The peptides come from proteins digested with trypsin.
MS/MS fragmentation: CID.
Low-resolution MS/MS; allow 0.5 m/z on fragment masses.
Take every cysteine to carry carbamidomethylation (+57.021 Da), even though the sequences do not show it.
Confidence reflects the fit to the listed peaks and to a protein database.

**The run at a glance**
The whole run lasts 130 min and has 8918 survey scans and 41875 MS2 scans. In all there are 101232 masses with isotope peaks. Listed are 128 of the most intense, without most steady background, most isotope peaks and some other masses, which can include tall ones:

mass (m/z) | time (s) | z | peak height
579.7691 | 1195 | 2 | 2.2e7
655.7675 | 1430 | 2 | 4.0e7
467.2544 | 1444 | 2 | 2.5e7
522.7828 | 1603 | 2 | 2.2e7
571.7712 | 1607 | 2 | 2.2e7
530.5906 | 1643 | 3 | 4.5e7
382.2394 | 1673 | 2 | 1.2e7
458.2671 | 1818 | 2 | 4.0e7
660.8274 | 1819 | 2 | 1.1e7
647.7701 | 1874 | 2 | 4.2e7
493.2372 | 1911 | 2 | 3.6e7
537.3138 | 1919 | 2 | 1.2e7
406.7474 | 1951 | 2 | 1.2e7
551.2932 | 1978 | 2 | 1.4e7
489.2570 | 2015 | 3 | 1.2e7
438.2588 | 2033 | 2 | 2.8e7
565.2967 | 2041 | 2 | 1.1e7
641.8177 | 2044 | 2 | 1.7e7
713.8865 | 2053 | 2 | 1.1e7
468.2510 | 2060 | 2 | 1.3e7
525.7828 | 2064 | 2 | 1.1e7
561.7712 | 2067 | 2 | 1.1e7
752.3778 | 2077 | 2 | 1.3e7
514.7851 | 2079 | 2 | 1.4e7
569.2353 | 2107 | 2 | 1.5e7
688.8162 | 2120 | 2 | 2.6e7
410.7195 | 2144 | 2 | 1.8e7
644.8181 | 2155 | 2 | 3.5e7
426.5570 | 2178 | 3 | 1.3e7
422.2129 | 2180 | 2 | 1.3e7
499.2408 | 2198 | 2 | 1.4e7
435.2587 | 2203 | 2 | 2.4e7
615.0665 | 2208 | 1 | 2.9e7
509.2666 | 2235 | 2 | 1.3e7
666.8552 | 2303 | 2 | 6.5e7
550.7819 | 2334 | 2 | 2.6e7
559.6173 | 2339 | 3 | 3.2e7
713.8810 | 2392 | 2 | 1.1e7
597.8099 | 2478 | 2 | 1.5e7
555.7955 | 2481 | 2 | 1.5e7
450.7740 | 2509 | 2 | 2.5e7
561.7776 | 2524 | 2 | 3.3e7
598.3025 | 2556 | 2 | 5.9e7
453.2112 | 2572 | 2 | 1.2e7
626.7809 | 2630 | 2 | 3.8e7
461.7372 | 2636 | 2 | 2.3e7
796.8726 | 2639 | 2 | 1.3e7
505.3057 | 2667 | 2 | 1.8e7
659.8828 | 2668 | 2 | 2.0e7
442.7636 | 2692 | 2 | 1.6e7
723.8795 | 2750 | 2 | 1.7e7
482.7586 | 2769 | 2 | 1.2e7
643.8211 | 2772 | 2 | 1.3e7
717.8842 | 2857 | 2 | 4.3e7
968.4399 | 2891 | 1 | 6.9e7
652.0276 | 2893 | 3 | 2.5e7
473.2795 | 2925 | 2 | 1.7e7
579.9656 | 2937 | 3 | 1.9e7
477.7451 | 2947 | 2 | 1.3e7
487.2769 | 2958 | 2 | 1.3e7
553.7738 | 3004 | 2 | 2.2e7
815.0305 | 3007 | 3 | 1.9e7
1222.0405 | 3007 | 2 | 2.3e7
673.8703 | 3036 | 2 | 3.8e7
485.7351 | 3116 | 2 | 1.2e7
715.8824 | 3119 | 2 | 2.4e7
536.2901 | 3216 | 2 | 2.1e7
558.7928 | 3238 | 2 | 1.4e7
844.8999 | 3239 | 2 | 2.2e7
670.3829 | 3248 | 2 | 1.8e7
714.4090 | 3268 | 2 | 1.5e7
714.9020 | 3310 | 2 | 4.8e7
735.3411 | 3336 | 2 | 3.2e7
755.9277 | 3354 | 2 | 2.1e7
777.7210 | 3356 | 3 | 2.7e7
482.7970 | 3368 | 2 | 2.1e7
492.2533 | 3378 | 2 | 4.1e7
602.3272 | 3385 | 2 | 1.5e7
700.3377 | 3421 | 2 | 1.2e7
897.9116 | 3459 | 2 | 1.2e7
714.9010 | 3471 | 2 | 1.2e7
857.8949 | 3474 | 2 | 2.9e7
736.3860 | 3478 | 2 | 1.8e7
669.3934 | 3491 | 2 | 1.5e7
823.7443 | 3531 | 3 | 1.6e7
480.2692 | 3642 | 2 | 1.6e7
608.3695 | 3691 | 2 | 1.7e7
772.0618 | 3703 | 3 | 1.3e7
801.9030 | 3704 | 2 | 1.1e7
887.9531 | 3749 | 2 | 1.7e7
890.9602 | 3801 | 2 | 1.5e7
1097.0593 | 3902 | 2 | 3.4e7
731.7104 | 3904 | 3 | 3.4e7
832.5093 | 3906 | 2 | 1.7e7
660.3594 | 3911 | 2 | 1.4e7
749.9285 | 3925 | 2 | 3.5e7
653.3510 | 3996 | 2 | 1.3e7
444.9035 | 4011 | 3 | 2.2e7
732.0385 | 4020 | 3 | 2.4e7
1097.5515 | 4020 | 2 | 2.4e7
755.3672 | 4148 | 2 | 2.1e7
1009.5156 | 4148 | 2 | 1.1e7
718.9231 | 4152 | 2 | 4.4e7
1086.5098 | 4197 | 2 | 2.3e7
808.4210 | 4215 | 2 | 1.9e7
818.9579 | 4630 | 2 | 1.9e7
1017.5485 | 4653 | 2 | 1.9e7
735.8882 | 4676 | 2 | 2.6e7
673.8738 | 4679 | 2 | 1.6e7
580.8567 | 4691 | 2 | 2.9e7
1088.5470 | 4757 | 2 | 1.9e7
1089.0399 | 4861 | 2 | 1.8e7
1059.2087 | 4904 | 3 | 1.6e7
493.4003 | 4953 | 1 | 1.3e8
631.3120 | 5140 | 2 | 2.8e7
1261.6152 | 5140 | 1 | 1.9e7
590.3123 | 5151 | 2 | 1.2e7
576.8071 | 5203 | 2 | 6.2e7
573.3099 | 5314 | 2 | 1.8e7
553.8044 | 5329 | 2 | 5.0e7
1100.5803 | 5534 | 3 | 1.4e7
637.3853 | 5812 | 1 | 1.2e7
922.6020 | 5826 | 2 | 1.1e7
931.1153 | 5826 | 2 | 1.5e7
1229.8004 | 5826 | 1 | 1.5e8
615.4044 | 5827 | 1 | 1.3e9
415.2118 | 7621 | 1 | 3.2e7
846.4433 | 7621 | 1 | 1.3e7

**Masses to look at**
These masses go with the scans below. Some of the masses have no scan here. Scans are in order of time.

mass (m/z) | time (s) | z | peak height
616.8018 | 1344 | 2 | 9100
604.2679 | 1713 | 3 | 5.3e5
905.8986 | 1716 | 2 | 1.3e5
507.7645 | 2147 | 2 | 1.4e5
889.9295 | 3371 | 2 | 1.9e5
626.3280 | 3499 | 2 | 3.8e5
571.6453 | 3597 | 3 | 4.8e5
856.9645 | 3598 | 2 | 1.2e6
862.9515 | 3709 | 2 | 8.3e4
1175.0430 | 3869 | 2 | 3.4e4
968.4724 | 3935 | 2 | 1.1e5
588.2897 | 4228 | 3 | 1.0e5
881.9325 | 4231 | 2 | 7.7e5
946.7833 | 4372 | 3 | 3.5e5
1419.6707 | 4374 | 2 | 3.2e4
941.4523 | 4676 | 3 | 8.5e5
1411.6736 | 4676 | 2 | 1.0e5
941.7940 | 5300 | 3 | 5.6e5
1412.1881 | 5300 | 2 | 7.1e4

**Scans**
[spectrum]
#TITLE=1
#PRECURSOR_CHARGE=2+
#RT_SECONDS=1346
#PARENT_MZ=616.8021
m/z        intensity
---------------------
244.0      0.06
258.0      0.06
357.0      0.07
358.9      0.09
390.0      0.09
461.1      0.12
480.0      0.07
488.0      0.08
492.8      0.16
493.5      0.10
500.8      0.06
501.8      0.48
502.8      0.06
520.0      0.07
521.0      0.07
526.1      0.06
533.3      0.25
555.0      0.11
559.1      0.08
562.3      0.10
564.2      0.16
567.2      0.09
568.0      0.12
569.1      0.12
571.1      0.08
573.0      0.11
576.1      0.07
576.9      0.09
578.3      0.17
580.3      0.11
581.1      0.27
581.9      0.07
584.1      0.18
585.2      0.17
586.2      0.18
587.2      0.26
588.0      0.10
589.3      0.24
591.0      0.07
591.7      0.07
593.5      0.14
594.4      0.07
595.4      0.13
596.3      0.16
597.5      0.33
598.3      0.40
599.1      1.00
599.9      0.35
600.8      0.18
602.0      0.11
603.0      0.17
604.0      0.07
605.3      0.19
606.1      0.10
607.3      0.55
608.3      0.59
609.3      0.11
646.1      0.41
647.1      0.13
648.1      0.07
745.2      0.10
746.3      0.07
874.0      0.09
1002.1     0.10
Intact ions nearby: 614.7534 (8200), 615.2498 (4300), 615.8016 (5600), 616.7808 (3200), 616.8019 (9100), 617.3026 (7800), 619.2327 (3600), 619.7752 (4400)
Ion assignments:
ion	m/z
y4	390.0
y5 +A	461.1
y6 +Q	589.3
y7 +G	646.1
y8 +V	745.2
y10++ +QE	501.8
b3 +MVQ	358.9
b4 +E	488.0
b5 +V	587.2
y2-H2O	244.0
y6-H2O	571.1
b5-H2O	569.1
a5	559.1
prec-H2O++	607.3
b5 13C	588.0
y7 13C	647.1
ID: MVQEVGQAGADK
Certainty: almost certain
Also possible: none found

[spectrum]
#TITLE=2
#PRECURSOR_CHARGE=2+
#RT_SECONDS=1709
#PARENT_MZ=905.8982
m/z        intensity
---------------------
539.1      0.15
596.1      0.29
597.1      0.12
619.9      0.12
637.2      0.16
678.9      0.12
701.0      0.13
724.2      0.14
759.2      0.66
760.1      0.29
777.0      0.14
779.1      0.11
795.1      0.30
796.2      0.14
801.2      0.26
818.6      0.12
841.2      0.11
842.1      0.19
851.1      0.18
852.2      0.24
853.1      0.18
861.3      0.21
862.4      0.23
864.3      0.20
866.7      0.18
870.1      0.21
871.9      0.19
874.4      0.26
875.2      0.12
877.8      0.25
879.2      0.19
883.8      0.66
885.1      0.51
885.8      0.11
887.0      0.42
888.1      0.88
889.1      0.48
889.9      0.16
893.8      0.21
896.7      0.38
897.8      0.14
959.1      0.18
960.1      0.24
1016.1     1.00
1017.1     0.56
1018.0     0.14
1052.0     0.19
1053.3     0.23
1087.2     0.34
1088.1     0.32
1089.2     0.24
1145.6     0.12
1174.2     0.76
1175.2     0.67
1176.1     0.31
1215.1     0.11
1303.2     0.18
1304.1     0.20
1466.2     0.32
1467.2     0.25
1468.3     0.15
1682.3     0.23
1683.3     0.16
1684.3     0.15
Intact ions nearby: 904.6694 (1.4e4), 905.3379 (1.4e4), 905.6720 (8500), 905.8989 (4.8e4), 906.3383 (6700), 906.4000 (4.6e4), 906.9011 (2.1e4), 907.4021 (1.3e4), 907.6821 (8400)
Ion assignments:
ion	m/z
y5	539.1
y6 +G	596.1
y7 +Y	759.2
y8 +E	888.1
y9 +A	959.1
y10 +G	1016.1
y11 +A	1087.2
y12 +S	1174.2
y13 +E	1303.2
y14 +Y	1466.2
y16 +SE	1682.3
b5	637.2
b6 +S	724.2
b7 +A	795.1
b8 +G	852.2
b10 +AE	1052.0
b11 +Y	1215.1
y8-H2O	870.1
b5-NH3	619.9
b7-H2O	777.0
prec-H2O++	896.7
y6 13C	597.1
y7 13C	760.1
b7 13C	796.2
y8 13C	889.1
y10 13C	1017.1
y12 13C	1175.2
y14 13C	1467.2
y16 13C	1683.3
ID: KSEYESAGAEYGSGYGR
Certainty: almost certain
Also possible: none found

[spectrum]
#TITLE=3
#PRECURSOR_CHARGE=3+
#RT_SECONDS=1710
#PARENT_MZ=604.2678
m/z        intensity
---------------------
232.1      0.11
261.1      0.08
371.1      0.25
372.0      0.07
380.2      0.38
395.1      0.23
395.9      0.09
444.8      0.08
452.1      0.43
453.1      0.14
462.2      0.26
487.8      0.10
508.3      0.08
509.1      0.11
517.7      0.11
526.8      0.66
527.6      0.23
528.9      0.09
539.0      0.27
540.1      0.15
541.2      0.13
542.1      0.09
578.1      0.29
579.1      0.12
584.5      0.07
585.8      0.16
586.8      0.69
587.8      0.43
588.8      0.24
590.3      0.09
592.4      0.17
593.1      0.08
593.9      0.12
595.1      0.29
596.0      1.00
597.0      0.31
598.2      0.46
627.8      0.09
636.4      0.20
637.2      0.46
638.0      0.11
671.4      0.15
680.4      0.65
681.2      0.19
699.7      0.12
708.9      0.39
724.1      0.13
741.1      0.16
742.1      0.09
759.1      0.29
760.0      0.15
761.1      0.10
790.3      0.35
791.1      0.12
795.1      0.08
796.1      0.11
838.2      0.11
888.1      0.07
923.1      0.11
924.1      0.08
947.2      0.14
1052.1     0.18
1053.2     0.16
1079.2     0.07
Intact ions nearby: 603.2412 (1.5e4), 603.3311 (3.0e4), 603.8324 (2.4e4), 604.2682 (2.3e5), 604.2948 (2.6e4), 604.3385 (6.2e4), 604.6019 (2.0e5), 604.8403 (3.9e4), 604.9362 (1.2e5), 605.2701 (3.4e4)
Same neutral mass as scan 2, in a different charge state and at about the same time. Recurring here: scan 2's b6, b7, b10, y5, y6, y7 and y8.
Ion assignments:
ion	m/z
y2 +GR	232.1
y3 +Y	395.1
y4 +G	452.1
y5 +S	539.0
y6 +G	596.0
y7 +Y	759.1
y7++	380.2
y8 +E	888.1
y8++	444.8
y10++ +GA	509.1
b6	724.1
b7 +A	795.1
b9 +GA	923.1
b9++	462.2
b10 +E	1052.1
b10++	526.8
b12++ +YG	636.4
b13++ +S	680.4
b14++ +G	708.9
b15++ +Y	790.3
y6-H2O	578.1
y7-H2O	741.1
b10-H2O++	517.7
b14-H2O++	699.7
prec-H2O+++	598.2
y3 13C	395.9
y4 13C	453.1
y6-H2O 13C	579.1
y6 13C	597.0
y7-H2O 13C	742.1
y7 13C	760.0
b9 13C	924.1
ID: KSEYESAGAEYGSGYGR
Certainty: almost certain
Also possible: none found

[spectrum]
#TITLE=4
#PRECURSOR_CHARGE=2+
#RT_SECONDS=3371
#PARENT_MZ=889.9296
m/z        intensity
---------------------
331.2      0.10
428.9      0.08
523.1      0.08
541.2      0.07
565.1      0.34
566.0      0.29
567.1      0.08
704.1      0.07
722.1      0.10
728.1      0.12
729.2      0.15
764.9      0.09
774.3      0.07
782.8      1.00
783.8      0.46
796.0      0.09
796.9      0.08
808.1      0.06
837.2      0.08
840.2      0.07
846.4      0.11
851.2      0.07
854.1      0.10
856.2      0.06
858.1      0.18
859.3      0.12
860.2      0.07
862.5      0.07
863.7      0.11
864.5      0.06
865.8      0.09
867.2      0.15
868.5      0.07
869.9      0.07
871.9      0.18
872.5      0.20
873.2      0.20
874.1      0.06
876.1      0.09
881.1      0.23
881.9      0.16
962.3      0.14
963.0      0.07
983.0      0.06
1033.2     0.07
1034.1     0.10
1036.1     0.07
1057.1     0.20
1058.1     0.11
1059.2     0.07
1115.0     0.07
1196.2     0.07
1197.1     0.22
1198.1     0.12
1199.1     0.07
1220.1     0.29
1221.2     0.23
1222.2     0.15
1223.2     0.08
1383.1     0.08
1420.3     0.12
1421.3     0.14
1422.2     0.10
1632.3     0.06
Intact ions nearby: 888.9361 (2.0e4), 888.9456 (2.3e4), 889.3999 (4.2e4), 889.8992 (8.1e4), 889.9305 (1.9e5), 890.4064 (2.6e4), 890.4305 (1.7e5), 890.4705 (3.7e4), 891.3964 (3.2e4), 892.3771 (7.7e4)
Ion assignments:
ion	m/z
y3 +ALK	331.2
y7	764.9
y9 +YE	1057.1
y10 +Y	1220.1
y12 +SL	1420.3
y15++ +TGI	846.4
b7	722.1
b15	1632.3
y8-H2O	876.1
y15-H2O++	837.2
b5-NH3	428.9
b6-H2O	541.2
b7-H2O	704.1
b8-H2O	867.2
y9 13C	1058.1
y10 13C	1221.2
ID: STGISLYYEM[+15.9949]TDAALK
Certainty: almost certain
Also possible: none found

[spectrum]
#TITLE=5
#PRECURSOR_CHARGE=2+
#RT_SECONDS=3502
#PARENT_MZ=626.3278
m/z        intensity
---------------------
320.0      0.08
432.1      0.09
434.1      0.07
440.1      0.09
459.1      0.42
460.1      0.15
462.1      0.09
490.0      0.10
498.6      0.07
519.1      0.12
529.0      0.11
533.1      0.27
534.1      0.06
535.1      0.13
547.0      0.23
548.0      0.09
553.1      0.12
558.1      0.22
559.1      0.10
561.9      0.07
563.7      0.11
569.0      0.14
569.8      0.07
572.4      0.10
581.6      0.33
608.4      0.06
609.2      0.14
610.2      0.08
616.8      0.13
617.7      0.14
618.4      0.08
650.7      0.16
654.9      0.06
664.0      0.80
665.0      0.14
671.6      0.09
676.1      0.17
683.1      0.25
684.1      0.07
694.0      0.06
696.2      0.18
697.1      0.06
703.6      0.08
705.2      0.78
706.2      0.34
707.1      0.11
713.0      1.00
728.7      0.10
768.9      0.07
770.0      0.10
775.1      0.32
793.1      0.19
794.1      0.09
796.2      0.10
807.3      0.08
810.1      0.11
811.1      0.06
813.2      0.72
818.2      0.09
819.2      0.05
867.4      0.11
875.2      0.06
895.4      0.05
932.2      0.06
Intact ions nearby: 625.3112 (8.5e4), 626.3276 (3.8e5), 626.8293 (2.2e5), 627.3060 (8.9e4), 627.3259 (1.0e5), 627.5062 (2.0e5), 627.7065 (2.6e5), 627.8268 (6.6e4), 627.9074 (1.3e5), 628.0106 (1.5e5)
Ion assignments:
ion	m/z
y4	459.1
y5 +V	558.1
y6 +F	705.2
y7 +I	818.2
y8 +G	875.2
y9 +G	932.2
b3 +FGD	320.0
b5 +GG	434.1
b6 +I	547.0
b7 +F	694.0
b8 +V	793.1
b6-H2O	529.0
b7-H2O	676.1
a6	519.1
y4 13C	460.1
b6 13C	548.0
y5 13C	559.1
y6 13C	706.2
b8 13C	794.1
y7 13C	819.2
ID: FGDGGIFVGNLR
Certainty: almost certain
Also possible: none found

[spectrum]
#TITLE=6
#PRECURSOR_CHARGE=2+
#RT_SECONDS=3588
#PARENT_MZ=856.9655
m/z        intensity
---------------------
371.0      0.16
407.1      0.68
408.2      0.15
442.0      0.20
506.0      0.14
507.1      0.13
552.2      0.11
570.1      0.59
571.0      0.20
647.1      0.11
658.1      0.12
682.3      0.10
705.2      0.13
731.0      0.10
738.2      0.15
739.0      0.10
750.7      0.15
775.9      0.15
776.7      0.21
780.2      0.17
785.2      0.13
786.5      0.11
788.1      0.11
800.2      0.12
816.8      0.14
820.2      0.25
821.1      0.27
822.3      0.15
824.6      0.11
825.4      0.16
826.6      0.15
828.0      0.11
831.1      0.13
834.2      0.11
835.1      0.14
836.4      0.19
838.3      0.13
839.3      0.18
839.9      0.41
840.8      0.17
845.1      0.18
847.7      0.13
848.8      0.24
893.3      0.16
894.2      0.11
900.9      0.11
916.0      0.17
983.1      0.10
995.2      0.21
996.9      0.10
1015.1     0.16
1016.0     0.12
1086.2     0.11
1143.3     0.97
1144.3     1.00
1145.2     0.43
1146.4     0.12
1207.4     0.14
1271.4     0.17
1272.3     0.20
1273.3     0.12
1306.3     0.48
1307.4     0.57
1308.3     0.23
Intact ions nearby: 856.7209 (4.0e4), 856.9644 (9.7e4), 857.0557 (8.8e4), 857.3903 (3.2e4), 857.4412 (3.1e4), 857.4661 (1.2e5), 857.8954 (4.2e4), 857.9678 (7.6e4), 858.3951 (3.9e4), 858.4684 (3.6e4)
Ion assignments:
ion	m/z
y3 +PYK	407.1
y4 +V	506.0
y6 +AQ	705.2
y7 +D	820.2
y10 +PLI	1143.3
y11 +Q	1271.4
b4	371.0
b5 +A	442.0
b6 +Q	570.1
b8 +PL	780.2
b9 +I	893.3
b12 +DAQ	1207.4
b13 +V	1306.3
b6-H2O	552.2
prec-H2O++	847.7
y3 13C	408.2
b6 13C	571.0
b9 13C	894.2
ID: AADLAQPLIDAQVPYK
Certainty: almost certain
Also possible: none found

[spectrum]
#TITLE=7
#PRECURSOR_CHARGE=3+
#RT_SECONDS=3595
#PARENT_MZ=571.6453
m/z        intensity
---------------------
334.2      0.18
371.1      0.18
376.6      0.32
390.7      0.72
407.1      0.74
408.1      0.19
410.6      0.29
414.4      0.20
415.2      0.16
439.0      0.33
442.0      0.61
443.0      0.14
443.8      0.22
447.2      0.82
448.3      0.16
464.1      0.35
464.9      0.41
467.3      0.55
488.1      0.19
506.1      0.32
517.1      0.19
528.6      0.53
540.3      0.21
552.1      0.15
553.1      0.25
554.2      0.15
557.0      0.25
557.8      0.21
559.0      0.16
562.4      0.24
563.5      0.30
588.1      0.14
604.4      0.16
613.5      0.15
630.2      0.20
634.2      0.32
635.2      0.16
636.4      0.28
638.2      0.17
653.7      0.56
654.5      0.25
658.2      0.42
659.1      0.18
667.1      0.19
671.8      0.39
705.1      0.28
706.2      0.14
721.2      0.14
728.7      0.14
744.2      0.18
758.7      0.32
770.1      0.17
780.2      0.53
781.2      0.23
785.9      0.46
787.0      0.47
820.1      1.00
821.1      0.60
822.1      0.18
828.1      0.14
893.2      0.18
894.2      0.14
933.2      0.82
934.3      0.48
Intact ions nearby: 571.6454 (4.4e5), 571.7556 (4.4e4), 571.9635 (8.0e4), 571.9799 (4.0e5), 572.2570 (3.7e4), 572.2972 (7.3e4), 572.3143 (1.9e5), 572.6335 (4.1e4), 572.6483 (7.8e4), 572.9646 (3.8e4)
The same neutral mass as scan 6, at another charge and at about the same time. The peaks in common include that scan's b4, b5, b8, b9, y3, y4, y6 and y7.
Ion assignments:
ion	m/z
y3 +PYK	407.1
y4 +V	506.1
y5 +Q	634.2
y6 +A	705.1
y7 +D	820.1
y7++	410.6
y8 +I	933.2
y8++	467.3
y11++ +QPL	636.4
y12++ +A	671.8
y13++ +L	728.7
y14++ +D	785.9
b4	371.1
b5 +A	442.0
b7 +QP	667.1
b8 +L	780.2
b8++	390.7
b9 +I	893.2
b9++	447.2
b11++ +DA	540.3
b12++ +Q	604.4
b13++ +V	653.7
y4-H2O	488.1
b6-H2O	552.1
y3 13C	408.1
b5 13C	443.0
y5 13C	635.2
y6 13C	706.2
b8 13C	781.2
y7 13C	821.1
y8 13C	934.3
ID: AADLAQPLIDAQVPYK
Certainty: almost certain
Also possible: none found

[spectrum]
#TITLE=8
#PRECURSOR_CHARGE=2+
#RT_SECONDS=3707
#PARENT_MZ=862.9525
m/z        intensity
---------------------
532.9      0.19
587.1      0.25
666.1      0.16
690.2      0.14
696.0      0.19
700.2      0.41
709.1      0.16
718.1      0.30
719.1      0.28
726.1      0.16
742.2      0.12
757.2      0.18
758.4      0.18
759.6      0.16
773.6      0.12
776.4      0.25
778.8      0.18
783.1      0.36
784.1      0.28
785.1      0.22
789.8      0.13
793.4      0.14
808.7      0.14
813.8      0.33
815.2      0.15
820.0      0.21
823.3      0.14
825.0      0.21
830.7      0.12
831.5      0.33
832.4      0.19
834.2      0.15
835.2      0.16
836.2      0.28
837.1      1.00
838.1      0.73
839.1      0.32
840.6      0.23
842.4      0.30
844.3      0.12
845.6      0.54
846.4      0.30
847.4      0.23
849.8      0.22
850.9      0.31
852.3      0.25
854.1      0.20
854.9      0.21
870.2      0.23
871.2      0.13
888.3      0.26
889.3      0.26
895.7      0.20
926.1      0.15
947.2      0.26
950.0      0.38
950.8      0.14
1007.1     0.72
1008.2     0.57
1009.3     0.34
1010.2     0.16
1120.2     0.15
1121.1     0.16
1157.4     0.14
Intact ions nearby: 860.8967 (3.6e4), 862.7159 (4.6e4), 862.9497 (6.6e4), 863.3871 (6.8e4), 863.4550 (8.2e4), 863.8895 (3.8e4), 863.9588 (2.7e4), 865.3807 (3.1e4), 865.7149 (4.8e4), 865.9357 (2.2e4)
Ion assignments:
ion	m/z
y7	837.1
y9 +GL	1007.1
y10 +I	1120.2
b7	718.1
b9 +GL	888.3
b6-H2O	587.1
b7-H2O	700.2
b8-H2O	757.2
a7	690.2
y9 13C	1008.2
ID: LGSYALIGLPNSYSNR
Certainty: highly likely
Also possible: none found

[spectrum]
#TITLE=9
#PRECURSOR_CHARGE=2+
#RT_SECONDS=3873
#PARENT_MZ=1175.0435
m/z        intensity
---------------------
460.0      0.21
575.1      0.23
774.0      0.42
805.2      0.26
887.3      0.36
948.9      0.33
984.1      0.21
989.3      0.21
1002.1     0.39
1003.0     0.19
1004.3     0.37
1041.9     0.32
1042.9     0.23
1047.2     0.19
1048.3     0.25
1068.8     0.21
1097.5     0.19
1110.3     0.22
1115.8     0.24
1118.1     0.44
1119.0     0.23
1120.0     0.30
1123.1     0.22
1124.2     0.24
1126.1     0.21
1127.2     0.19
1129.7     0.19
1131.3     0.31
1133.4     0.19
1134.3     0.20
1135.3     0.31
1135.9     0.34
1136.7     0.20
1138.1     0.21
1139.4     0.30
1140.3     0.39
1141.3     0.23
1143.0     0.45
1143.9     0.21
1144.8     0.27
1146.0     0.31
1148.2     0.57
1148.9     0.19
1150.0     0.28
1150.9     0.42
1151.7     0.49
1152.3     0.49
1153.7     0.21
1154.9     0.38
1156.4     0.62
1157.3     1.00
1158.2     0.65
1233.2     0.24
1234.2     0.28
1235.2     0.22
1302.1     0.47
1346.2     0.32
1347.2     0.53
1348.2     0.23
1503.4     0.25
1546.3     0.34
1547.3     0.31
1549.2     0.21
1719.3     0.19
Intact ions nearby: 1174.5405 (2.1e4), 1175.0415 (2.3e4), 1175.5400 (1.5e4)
Ion assignments:
ion	m/z
y4	460.0
y5 +D	575.1
y7 +AQ	774.0
y8 +L	887.3
y9 +C	1047.2
y10 +A	1118.1
y11 +D	1233.2
y12 +L	1346.2
b9	1002.1
b9-H2O	984.1
b9 13C	1003.0
y10 13C	1119.0
ID: LCDQISDAVLDACLAQDPESK with an M+1 precursor
Certainty: highly likely
Also possible: none found

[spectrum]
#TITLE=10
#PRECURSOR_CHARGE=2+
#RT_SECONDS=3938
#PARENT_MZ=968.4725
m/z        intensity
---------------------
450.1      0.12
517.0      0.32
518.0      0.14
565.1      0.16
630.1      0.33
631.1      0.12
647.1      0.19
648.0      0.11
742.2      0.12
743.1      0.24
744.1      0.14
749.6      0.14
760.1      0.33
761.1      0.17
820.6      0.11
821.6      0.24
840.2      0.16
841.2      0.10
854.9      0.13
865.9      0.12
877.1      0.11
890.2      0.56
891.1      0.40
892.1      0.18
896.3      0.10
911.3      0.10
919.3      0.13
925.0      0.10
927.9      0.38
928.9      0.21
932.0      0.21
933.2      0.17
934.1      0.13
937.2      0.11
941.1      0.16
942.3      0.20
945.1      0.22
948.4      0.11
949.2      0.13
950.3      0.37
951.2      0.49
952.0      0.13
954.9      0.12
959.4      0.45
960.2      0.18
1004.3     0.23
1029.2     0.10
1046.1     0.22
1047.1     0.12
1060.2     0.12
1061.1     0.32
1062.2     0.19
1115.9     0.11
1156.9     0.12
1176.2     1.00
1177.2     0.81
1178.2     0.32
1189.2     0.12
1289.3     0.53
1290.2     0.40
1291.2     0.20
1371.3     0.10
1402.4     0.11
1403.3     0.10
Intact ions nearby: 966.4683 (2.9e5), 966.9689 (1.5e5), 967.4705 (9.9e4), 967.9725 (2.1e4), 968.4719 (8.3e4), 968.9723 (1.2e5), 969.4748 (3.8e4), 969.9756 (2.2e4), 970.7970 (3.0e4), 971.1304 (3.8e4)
Ion assignments:
ion	m/z
y4	450.1
y5 +D	565.1
y8 +PEV	890.2
y9 +N	1004.3
y10 +G	1061.1
y11 +N[+0.9840]	1176.2
y12 +L	1289.3
y13 +I	1402.4
b6	760.1
b8 +N[+0.9840]G	932.0
b9 +N	1046.1
b12 +PEV	1371.3
b4-NH3	517.0
b5-NH3	630.1
b6-H2O	742.2
b6-NH3	743.1
b9-NH3	1029.2
b5 or y6-NH3	647.1
prec-H2O++	959.4
b4-NH3 13C	518.0
b5-NH3 13C	631.1
b6-NH3 13C	744.1
b6 13C	761.1
y8 13C	891.1
b9 13C	1047.1
y10 13C	1062.2
y11 13C	1177.2
y12 13C	1290.2
y13 13C	1403.3
ID: QFEEILN[+0.9840]GNPEVDGFVK
Certainty: highly likely
Also possible: none found

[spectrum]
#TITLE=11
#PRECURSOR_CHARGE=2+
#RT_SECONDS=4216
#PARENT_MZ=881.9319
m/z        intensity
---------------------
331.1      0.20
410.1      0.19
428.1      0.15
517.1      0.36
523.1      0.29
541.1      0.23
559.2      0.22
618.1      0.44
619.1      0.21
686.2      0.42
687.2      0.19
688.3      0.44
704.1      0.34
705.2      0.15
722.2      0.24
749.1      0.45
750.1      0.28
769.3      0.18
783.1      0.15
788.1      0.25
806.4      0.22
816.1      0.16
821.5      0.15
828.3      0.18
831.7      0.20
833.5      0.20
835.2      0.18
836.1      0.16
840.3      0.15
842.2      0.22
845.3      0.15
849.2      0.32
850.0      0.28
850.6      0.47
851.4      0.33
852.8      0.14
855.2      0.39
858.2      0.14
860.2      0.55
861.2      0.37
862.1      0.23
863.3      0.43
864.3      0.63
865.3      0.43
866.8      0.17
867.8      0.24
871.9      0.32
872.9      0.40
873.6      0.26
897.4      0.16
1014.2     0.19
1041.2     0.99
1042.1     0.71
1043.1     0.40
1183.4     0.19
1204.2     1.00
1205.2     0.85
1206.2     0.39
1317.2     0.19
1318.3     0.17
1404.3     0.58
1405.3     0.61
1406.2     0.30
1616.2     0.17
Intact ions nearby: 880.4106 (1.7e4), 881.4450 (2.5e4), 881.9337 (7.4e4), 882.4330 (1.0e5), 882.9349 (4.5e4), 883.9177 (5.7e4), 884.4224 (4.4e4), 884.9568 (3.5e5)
Against scan 4, the neutral mass is about 16.00 Da lighter. Shared peaks include that scan's b7 and y3. Shifted by that mass: scan 4's y7 to 749.1, y9 to 1041.2, y10 to 1204.2, y12 to 1404.3.
Ion assignments:
ion	m/z
y3 +ALK	331.1
y5 +DA	517.1
y6 +T	618.1
y7 +M	749.1
y9 +YE	1041.2
y10 +Y	1204.2
y11 +L	1317.2
y12 +S	1404.3
b6	559.2
b7 +Y	722.2
b9 +YE	1014.2
b5-H2O	428.1
b6-H2O	541.1
b7-H2O	704.1
prec-H2O++	872.9
y6 13C	619.1
b7-H2O 13C	705.2
y7 13C	750.1
y9 13C	1042.1
y10 13C	1205.2
y11 13C	1318.3
y12 13C	1405.3
ID: STGISLYYEMTDAALK
Certainty: almost certain
Also possible: none found

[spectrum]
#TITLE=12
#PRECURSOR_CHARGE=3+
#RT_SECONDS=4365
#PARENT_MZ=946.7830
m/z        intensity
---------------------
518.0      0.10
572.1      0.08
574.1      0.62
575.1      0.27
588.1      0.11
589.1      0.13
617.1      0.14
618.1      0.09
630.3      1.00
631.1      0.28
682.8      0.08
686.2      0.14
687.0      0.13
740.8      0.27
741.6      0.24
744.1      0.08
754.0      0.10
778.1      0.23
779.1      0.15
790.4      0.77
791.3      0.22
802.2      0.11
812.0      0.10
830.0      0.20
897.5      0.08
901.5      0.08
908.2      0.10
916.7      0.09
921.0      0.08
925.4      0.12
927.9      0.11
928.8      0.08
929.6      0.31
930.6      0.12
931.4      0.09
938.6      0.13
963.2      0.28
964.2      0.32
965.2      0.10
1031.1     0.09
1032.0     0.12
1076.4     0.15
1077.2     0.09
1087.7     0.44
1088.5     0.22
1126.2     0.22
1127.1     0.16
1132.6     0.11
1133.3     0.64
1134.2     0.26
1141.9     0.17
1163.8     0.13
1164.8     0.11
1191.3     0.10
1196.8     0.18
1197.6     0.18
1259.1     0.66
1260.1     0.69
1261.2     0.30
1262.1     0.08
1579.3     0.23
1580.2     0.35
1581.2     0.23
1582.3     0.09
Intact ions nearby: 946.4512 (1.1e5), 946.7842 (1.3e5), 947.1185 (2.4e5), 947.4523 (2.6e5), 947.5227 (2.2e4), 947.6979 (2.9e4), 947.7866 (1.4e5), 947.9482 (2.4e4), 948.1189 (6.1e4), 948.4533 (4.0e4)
Ion assignments:
ion	m/z
y5	574.1
y7 +GL	744.1
y12	1259.1
y12++	630.3
y18++	938.6
y20++ +GQ	1031.1
b4	518.0
b6 +LF	778.1
b8 +GQ	963.2
b13++	740.8
b14++ +V	790.4
b20++	1076.4
b21++ +L	1133.3
y5 13C	575.1
ID: LFPCLFGQPSSM[+15.9949]VVPSDSEGLPSDQK
Certainty: highly likely
Also possible: none found

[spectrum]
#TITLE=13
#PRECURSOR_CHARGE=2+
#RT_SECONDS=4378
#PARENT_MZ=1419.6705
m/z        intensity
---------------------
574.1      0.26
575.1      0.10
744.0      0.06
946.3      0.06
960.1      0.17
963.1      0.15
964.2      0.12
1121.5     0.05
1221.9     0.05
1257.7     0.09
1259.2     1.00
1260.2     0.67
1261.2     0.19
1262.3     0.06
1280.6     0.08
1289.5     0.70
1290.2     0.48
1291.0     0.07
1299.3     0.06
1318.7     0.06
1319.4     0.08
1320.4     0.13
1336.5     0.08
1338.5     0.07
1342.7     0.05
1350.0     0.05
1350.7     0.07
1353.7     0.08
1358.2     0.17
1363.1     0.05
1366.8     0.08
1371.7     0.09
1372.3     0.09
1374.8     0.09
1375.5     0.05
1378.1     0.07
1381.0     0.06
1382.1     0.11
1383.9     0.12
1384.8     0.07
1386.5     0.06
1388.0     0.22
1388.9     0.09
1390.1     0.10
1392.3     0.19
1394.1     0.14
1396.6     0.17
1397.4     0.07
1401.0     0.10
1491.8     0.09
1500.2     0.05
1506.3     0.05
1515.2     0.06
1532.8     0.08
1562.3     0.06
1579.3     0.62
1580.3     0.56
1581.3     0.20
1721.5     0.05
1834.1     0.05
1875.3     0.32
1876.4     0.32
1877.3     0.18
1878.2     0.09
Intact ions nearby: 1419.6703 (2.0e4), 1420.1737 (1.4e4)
Same neutral mass as scan 12, at another charge and at about the same time. The peaks in common include scan 12's b8, y5, y7 and y12.
Ion assignments:
ion	m/z
y5	574.1
y7 +GL	744.0
y9 +SE	960.1
y12 +PSD	1259.2
y13 +V	1358.2
y24++	1289.5
b8	963.1
b14	1579.3
y24-H2O++	1280.6
b8-NH3	946.3
b14-NH3	1562.3
y5 13C	575.1
y12 13C	1260.2
b14 13C	1580.3
ID: LFPCLFGQPSSM[+15.9949]VVPSDSEGLPSDQK
Certainty: highly likely
Also possible: none found

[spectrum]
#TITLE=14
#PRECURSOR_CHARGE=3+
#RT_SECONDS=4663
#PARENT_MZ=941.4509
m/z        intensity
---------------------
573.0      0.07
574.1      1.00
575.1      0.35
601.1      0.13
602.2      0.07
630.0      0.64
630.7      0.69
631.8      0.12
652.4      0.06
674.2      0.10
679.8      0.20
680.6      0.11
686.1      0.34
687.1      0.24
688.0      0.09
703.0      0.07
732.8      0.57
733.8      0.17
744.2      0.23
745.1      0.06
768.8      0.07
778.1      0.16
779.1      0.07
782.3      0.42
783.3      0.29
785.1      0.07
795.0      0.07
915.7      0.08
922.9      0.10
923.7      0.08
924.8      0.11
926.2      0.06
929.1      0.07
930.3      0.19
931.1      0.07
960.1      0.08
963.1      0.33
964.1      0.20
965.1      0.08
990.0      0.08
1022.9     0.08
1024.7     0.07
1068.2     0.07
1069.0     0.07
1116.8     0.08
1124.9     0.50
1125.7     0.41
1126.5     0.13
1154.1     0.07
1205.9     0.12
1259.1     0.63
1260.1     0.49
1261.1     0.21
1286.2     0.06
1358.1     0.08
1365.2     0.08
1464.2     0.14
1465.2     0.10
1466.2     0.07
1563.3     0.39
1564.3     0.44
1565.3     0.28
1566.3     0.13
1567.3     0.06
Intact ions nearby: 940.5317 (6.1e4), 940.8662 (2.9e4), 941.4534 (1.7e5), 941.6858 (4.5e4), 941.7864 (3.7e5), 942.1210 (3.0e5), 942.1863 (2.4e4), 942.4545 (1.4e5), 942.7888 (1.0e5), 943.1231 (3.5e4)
Against scan 13, this peptide measures about 16.00 Da lighter. Recurring here: scan 13's b8, y5, y7, y9 and y12. Shifted by that mass: that scan's b14 to 1563.3.
Ion assignments:
ion	m/z
y5	574.1
y7 +GL	744.2
y9 +SE	960.1
y12 +PSD	1259.1
y12++	630.0
y13++ +V	679.8
y18++	930.3
y20++ +GQ	1022.9
b6	778.1
b8 +GQ	963.1
b12	1365.2
b13 +V	1464.2
b13++	732.8
b14 +V	1563.3
b14++	782.3
b20++	1068.2
b21++ +L	1124.9
b17-H2O++	922.9
y5 13C	575.1
y7 13C	745.1
b6 13C	779.1
b8 13C	964.1
y12 13C	1260.1
b13 13C	1465.2
b14 13C	1564.3
ID: LFPCLFGQPSSMVVPSDSEGLPSDQK
Certainty: highly likely
Also possible: none found

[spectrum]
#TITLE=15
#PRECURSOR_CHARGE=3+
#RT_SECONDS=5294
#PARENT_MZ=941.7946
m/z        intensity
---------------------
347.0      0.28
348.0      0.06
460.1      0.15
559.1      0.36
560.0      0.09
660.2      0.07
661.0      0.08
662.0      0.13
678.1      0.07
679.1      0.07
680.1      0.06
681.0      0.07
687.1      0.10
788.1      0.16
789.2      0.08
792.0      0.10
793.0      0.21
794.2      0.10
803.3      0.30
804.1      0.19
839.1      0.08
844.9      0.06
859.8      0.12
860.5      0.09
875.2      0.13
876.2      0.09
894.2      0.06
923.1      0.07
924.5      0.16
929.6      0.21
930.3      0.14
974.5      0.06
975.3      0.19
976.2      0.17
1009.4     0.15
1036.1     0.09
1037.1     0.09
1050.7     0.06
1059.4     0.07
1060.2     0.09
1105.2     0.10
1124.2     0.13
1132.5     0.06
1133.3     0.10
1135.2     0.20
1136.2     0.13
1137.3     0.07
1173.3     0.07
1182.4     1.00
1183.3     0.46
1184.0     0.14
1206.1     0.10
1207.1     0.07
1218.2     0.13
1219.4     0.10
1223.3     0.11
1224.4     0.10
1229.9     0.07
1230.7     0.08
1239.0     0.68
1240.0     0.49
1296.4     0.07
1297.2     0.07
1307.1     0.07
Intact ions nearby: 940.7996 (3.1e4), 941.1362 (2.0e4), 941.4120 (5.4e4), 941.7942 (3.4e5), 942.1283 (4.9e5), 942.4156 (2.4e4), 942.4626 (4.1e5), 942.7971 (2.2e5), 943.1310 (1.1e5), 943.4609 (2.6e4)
Ion assignments:
ion	m/z
y3 +DGR	347.0
y4 +I	460.1
y5 +V	559.1
y6 +Q	687.1
y7 +T	788.1
y8 +S	875.2
y10 +ET	1105.2
y11 +L	1218.2
y16++	844.9
y17++ +V	894.2
b7	678.1
b11	1036.1
b12 +V	1135.2
b17++	803.3
b18++ +L	859.8
b19++ +E	924.5
b20++ +T	975.3
b23++ +STQ	1133.3
b24++ +V	1182.4
b25++ +I	1239.0
b26++ +D	1296.4
b7-H2O	660.2
b21-H2O++	1009.4
b24-H2O++	1173.3
b25-H2O++	1229.9
y5 13C	560.0
y7 13C	789.2
y8 13C	876.2
b12 13C	1136.2
y11 13C	1219.4
ID: TDAEGGFGSDVVATANILETSTQVIDGR
Certainty: highly likely
Also possible: none found

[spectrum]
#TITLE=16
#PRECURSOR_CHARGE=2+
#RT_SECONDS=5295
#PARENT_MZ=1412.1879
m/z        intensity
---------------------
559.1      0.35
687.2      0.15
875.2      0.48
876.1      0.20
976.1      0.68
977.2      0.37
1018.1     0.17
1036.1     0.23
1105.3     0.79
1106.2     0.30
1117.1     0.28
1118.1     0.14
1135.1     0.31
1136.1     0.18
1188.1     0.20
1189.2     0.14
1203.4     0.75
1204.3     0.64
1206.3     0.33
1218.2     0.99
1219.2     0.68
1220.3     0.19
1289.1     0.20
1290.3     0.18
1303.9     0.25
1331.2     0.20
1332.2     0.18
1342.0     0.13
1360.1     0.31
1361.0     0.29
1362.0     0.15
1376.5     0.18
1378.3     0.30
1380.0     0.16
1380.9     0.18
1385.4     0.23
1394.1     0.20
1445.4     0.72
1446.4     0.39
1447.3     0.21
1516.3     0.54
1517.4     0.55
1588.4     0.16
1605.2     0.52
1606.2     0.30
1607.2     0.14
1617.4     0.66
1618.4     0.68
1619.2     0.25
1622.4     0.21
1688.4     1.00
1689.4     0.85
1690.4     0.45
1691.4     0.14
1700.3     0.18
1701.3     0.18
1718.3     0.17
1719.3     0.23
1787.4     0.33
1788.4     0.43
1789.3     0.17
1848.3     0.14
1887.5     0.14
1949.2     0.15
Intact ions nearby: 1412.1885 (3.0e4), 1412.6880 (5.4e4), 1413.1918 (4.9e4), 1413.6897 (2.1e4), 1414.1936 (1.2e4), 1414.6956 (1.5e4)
Same neutral mass as scan 15, at another charge and at about the same time. Shared peaks include that scan's b11, b12, y5, y6, y8, y10 and y11.
Ion assignments:
ion	m/z
y5	559.1
y6 +Q	687.2
y8 +ST	875.2
y9 +T	976.1
y10 +E	1105.3
y11 +L	1218.2
y12 +I	1331.2
y13 +N	1445.4
y14 +A	1516.3
y15 +T	1617.4
y16 +A	1688.4
y26++	1303.9
b11	1036.1
b12 +V	1135.1
b13 +A	1206.3
b15 +TA	1378.3
b11-H2O	1018.1
b12-H2O	1117.1
b13-H2O	1188.1
b17-NH3	1588.4
y8 13C	876.1
y9 13C	977.2
y10 13C	1106.2
b12-H2O 13C	1118.1
b12 13C	1136.1
b13-H2O 13C	1189.2
y11 13C	1219.2
y12 13C	1332.2
y13 13C	1446.4
y14 13C	1517.4
y15 13C	1618.4
y16 13C	1689.4
ID: TDAEGGFGSDVVATANILETSTQVIDGR
Certainty: almost certain
Also possible: none found

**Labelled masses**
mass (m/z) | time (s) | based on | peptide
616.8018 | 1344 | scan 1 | MVQEVGQAGADK
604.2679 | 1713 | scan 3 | KSEYESAGAEYGSGYGR
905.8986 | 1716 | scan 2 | KSEYESAGAEYGSGYGR
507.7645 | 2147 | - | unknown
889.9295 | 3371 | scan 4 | STGISLYYEM[+15.9949]TDAALK
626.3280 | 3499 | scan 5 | FGDGGIFVGNLR
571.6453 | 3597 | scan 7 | AADLAQPLIDAQVPYK
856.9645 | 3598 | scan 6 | AADLAQPLIDAQVPYK
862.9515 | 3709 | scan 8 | LGSYALIGLPNSYSNR
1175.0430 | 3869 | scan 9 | LCDQISDAVLDACLAQDPESK with an M+1 precursor
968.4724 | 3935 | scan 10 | QFEEILN[+0.9840]GNPEVDGFVK
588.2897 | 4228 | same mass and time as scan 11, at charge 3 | STGISLYYEMTDAALK
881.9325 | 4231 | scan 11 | STGISLYYEMTDAALK
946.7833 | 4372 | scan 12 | LFPCLFGQPSSM[+15.9949]VVPSDSEGLPSDQK
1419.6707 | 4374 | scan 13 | LFPCLFGQPSSM[+15.9949]VVPSDSEGLPSDQK
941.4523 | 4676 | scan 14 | LFPCLFGQPSSMVVPSDSEGLPSDQK
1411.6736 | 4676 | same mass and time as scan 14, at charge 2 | LFPCLFGQPSSMVVPSDSEGLPSDQK
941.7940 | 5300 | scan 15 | TDAEGGFGSDVVATANILETSTQVIDGR
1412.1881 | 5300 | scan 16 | TDAEGGFGSDVVATANILETSTQVIDGR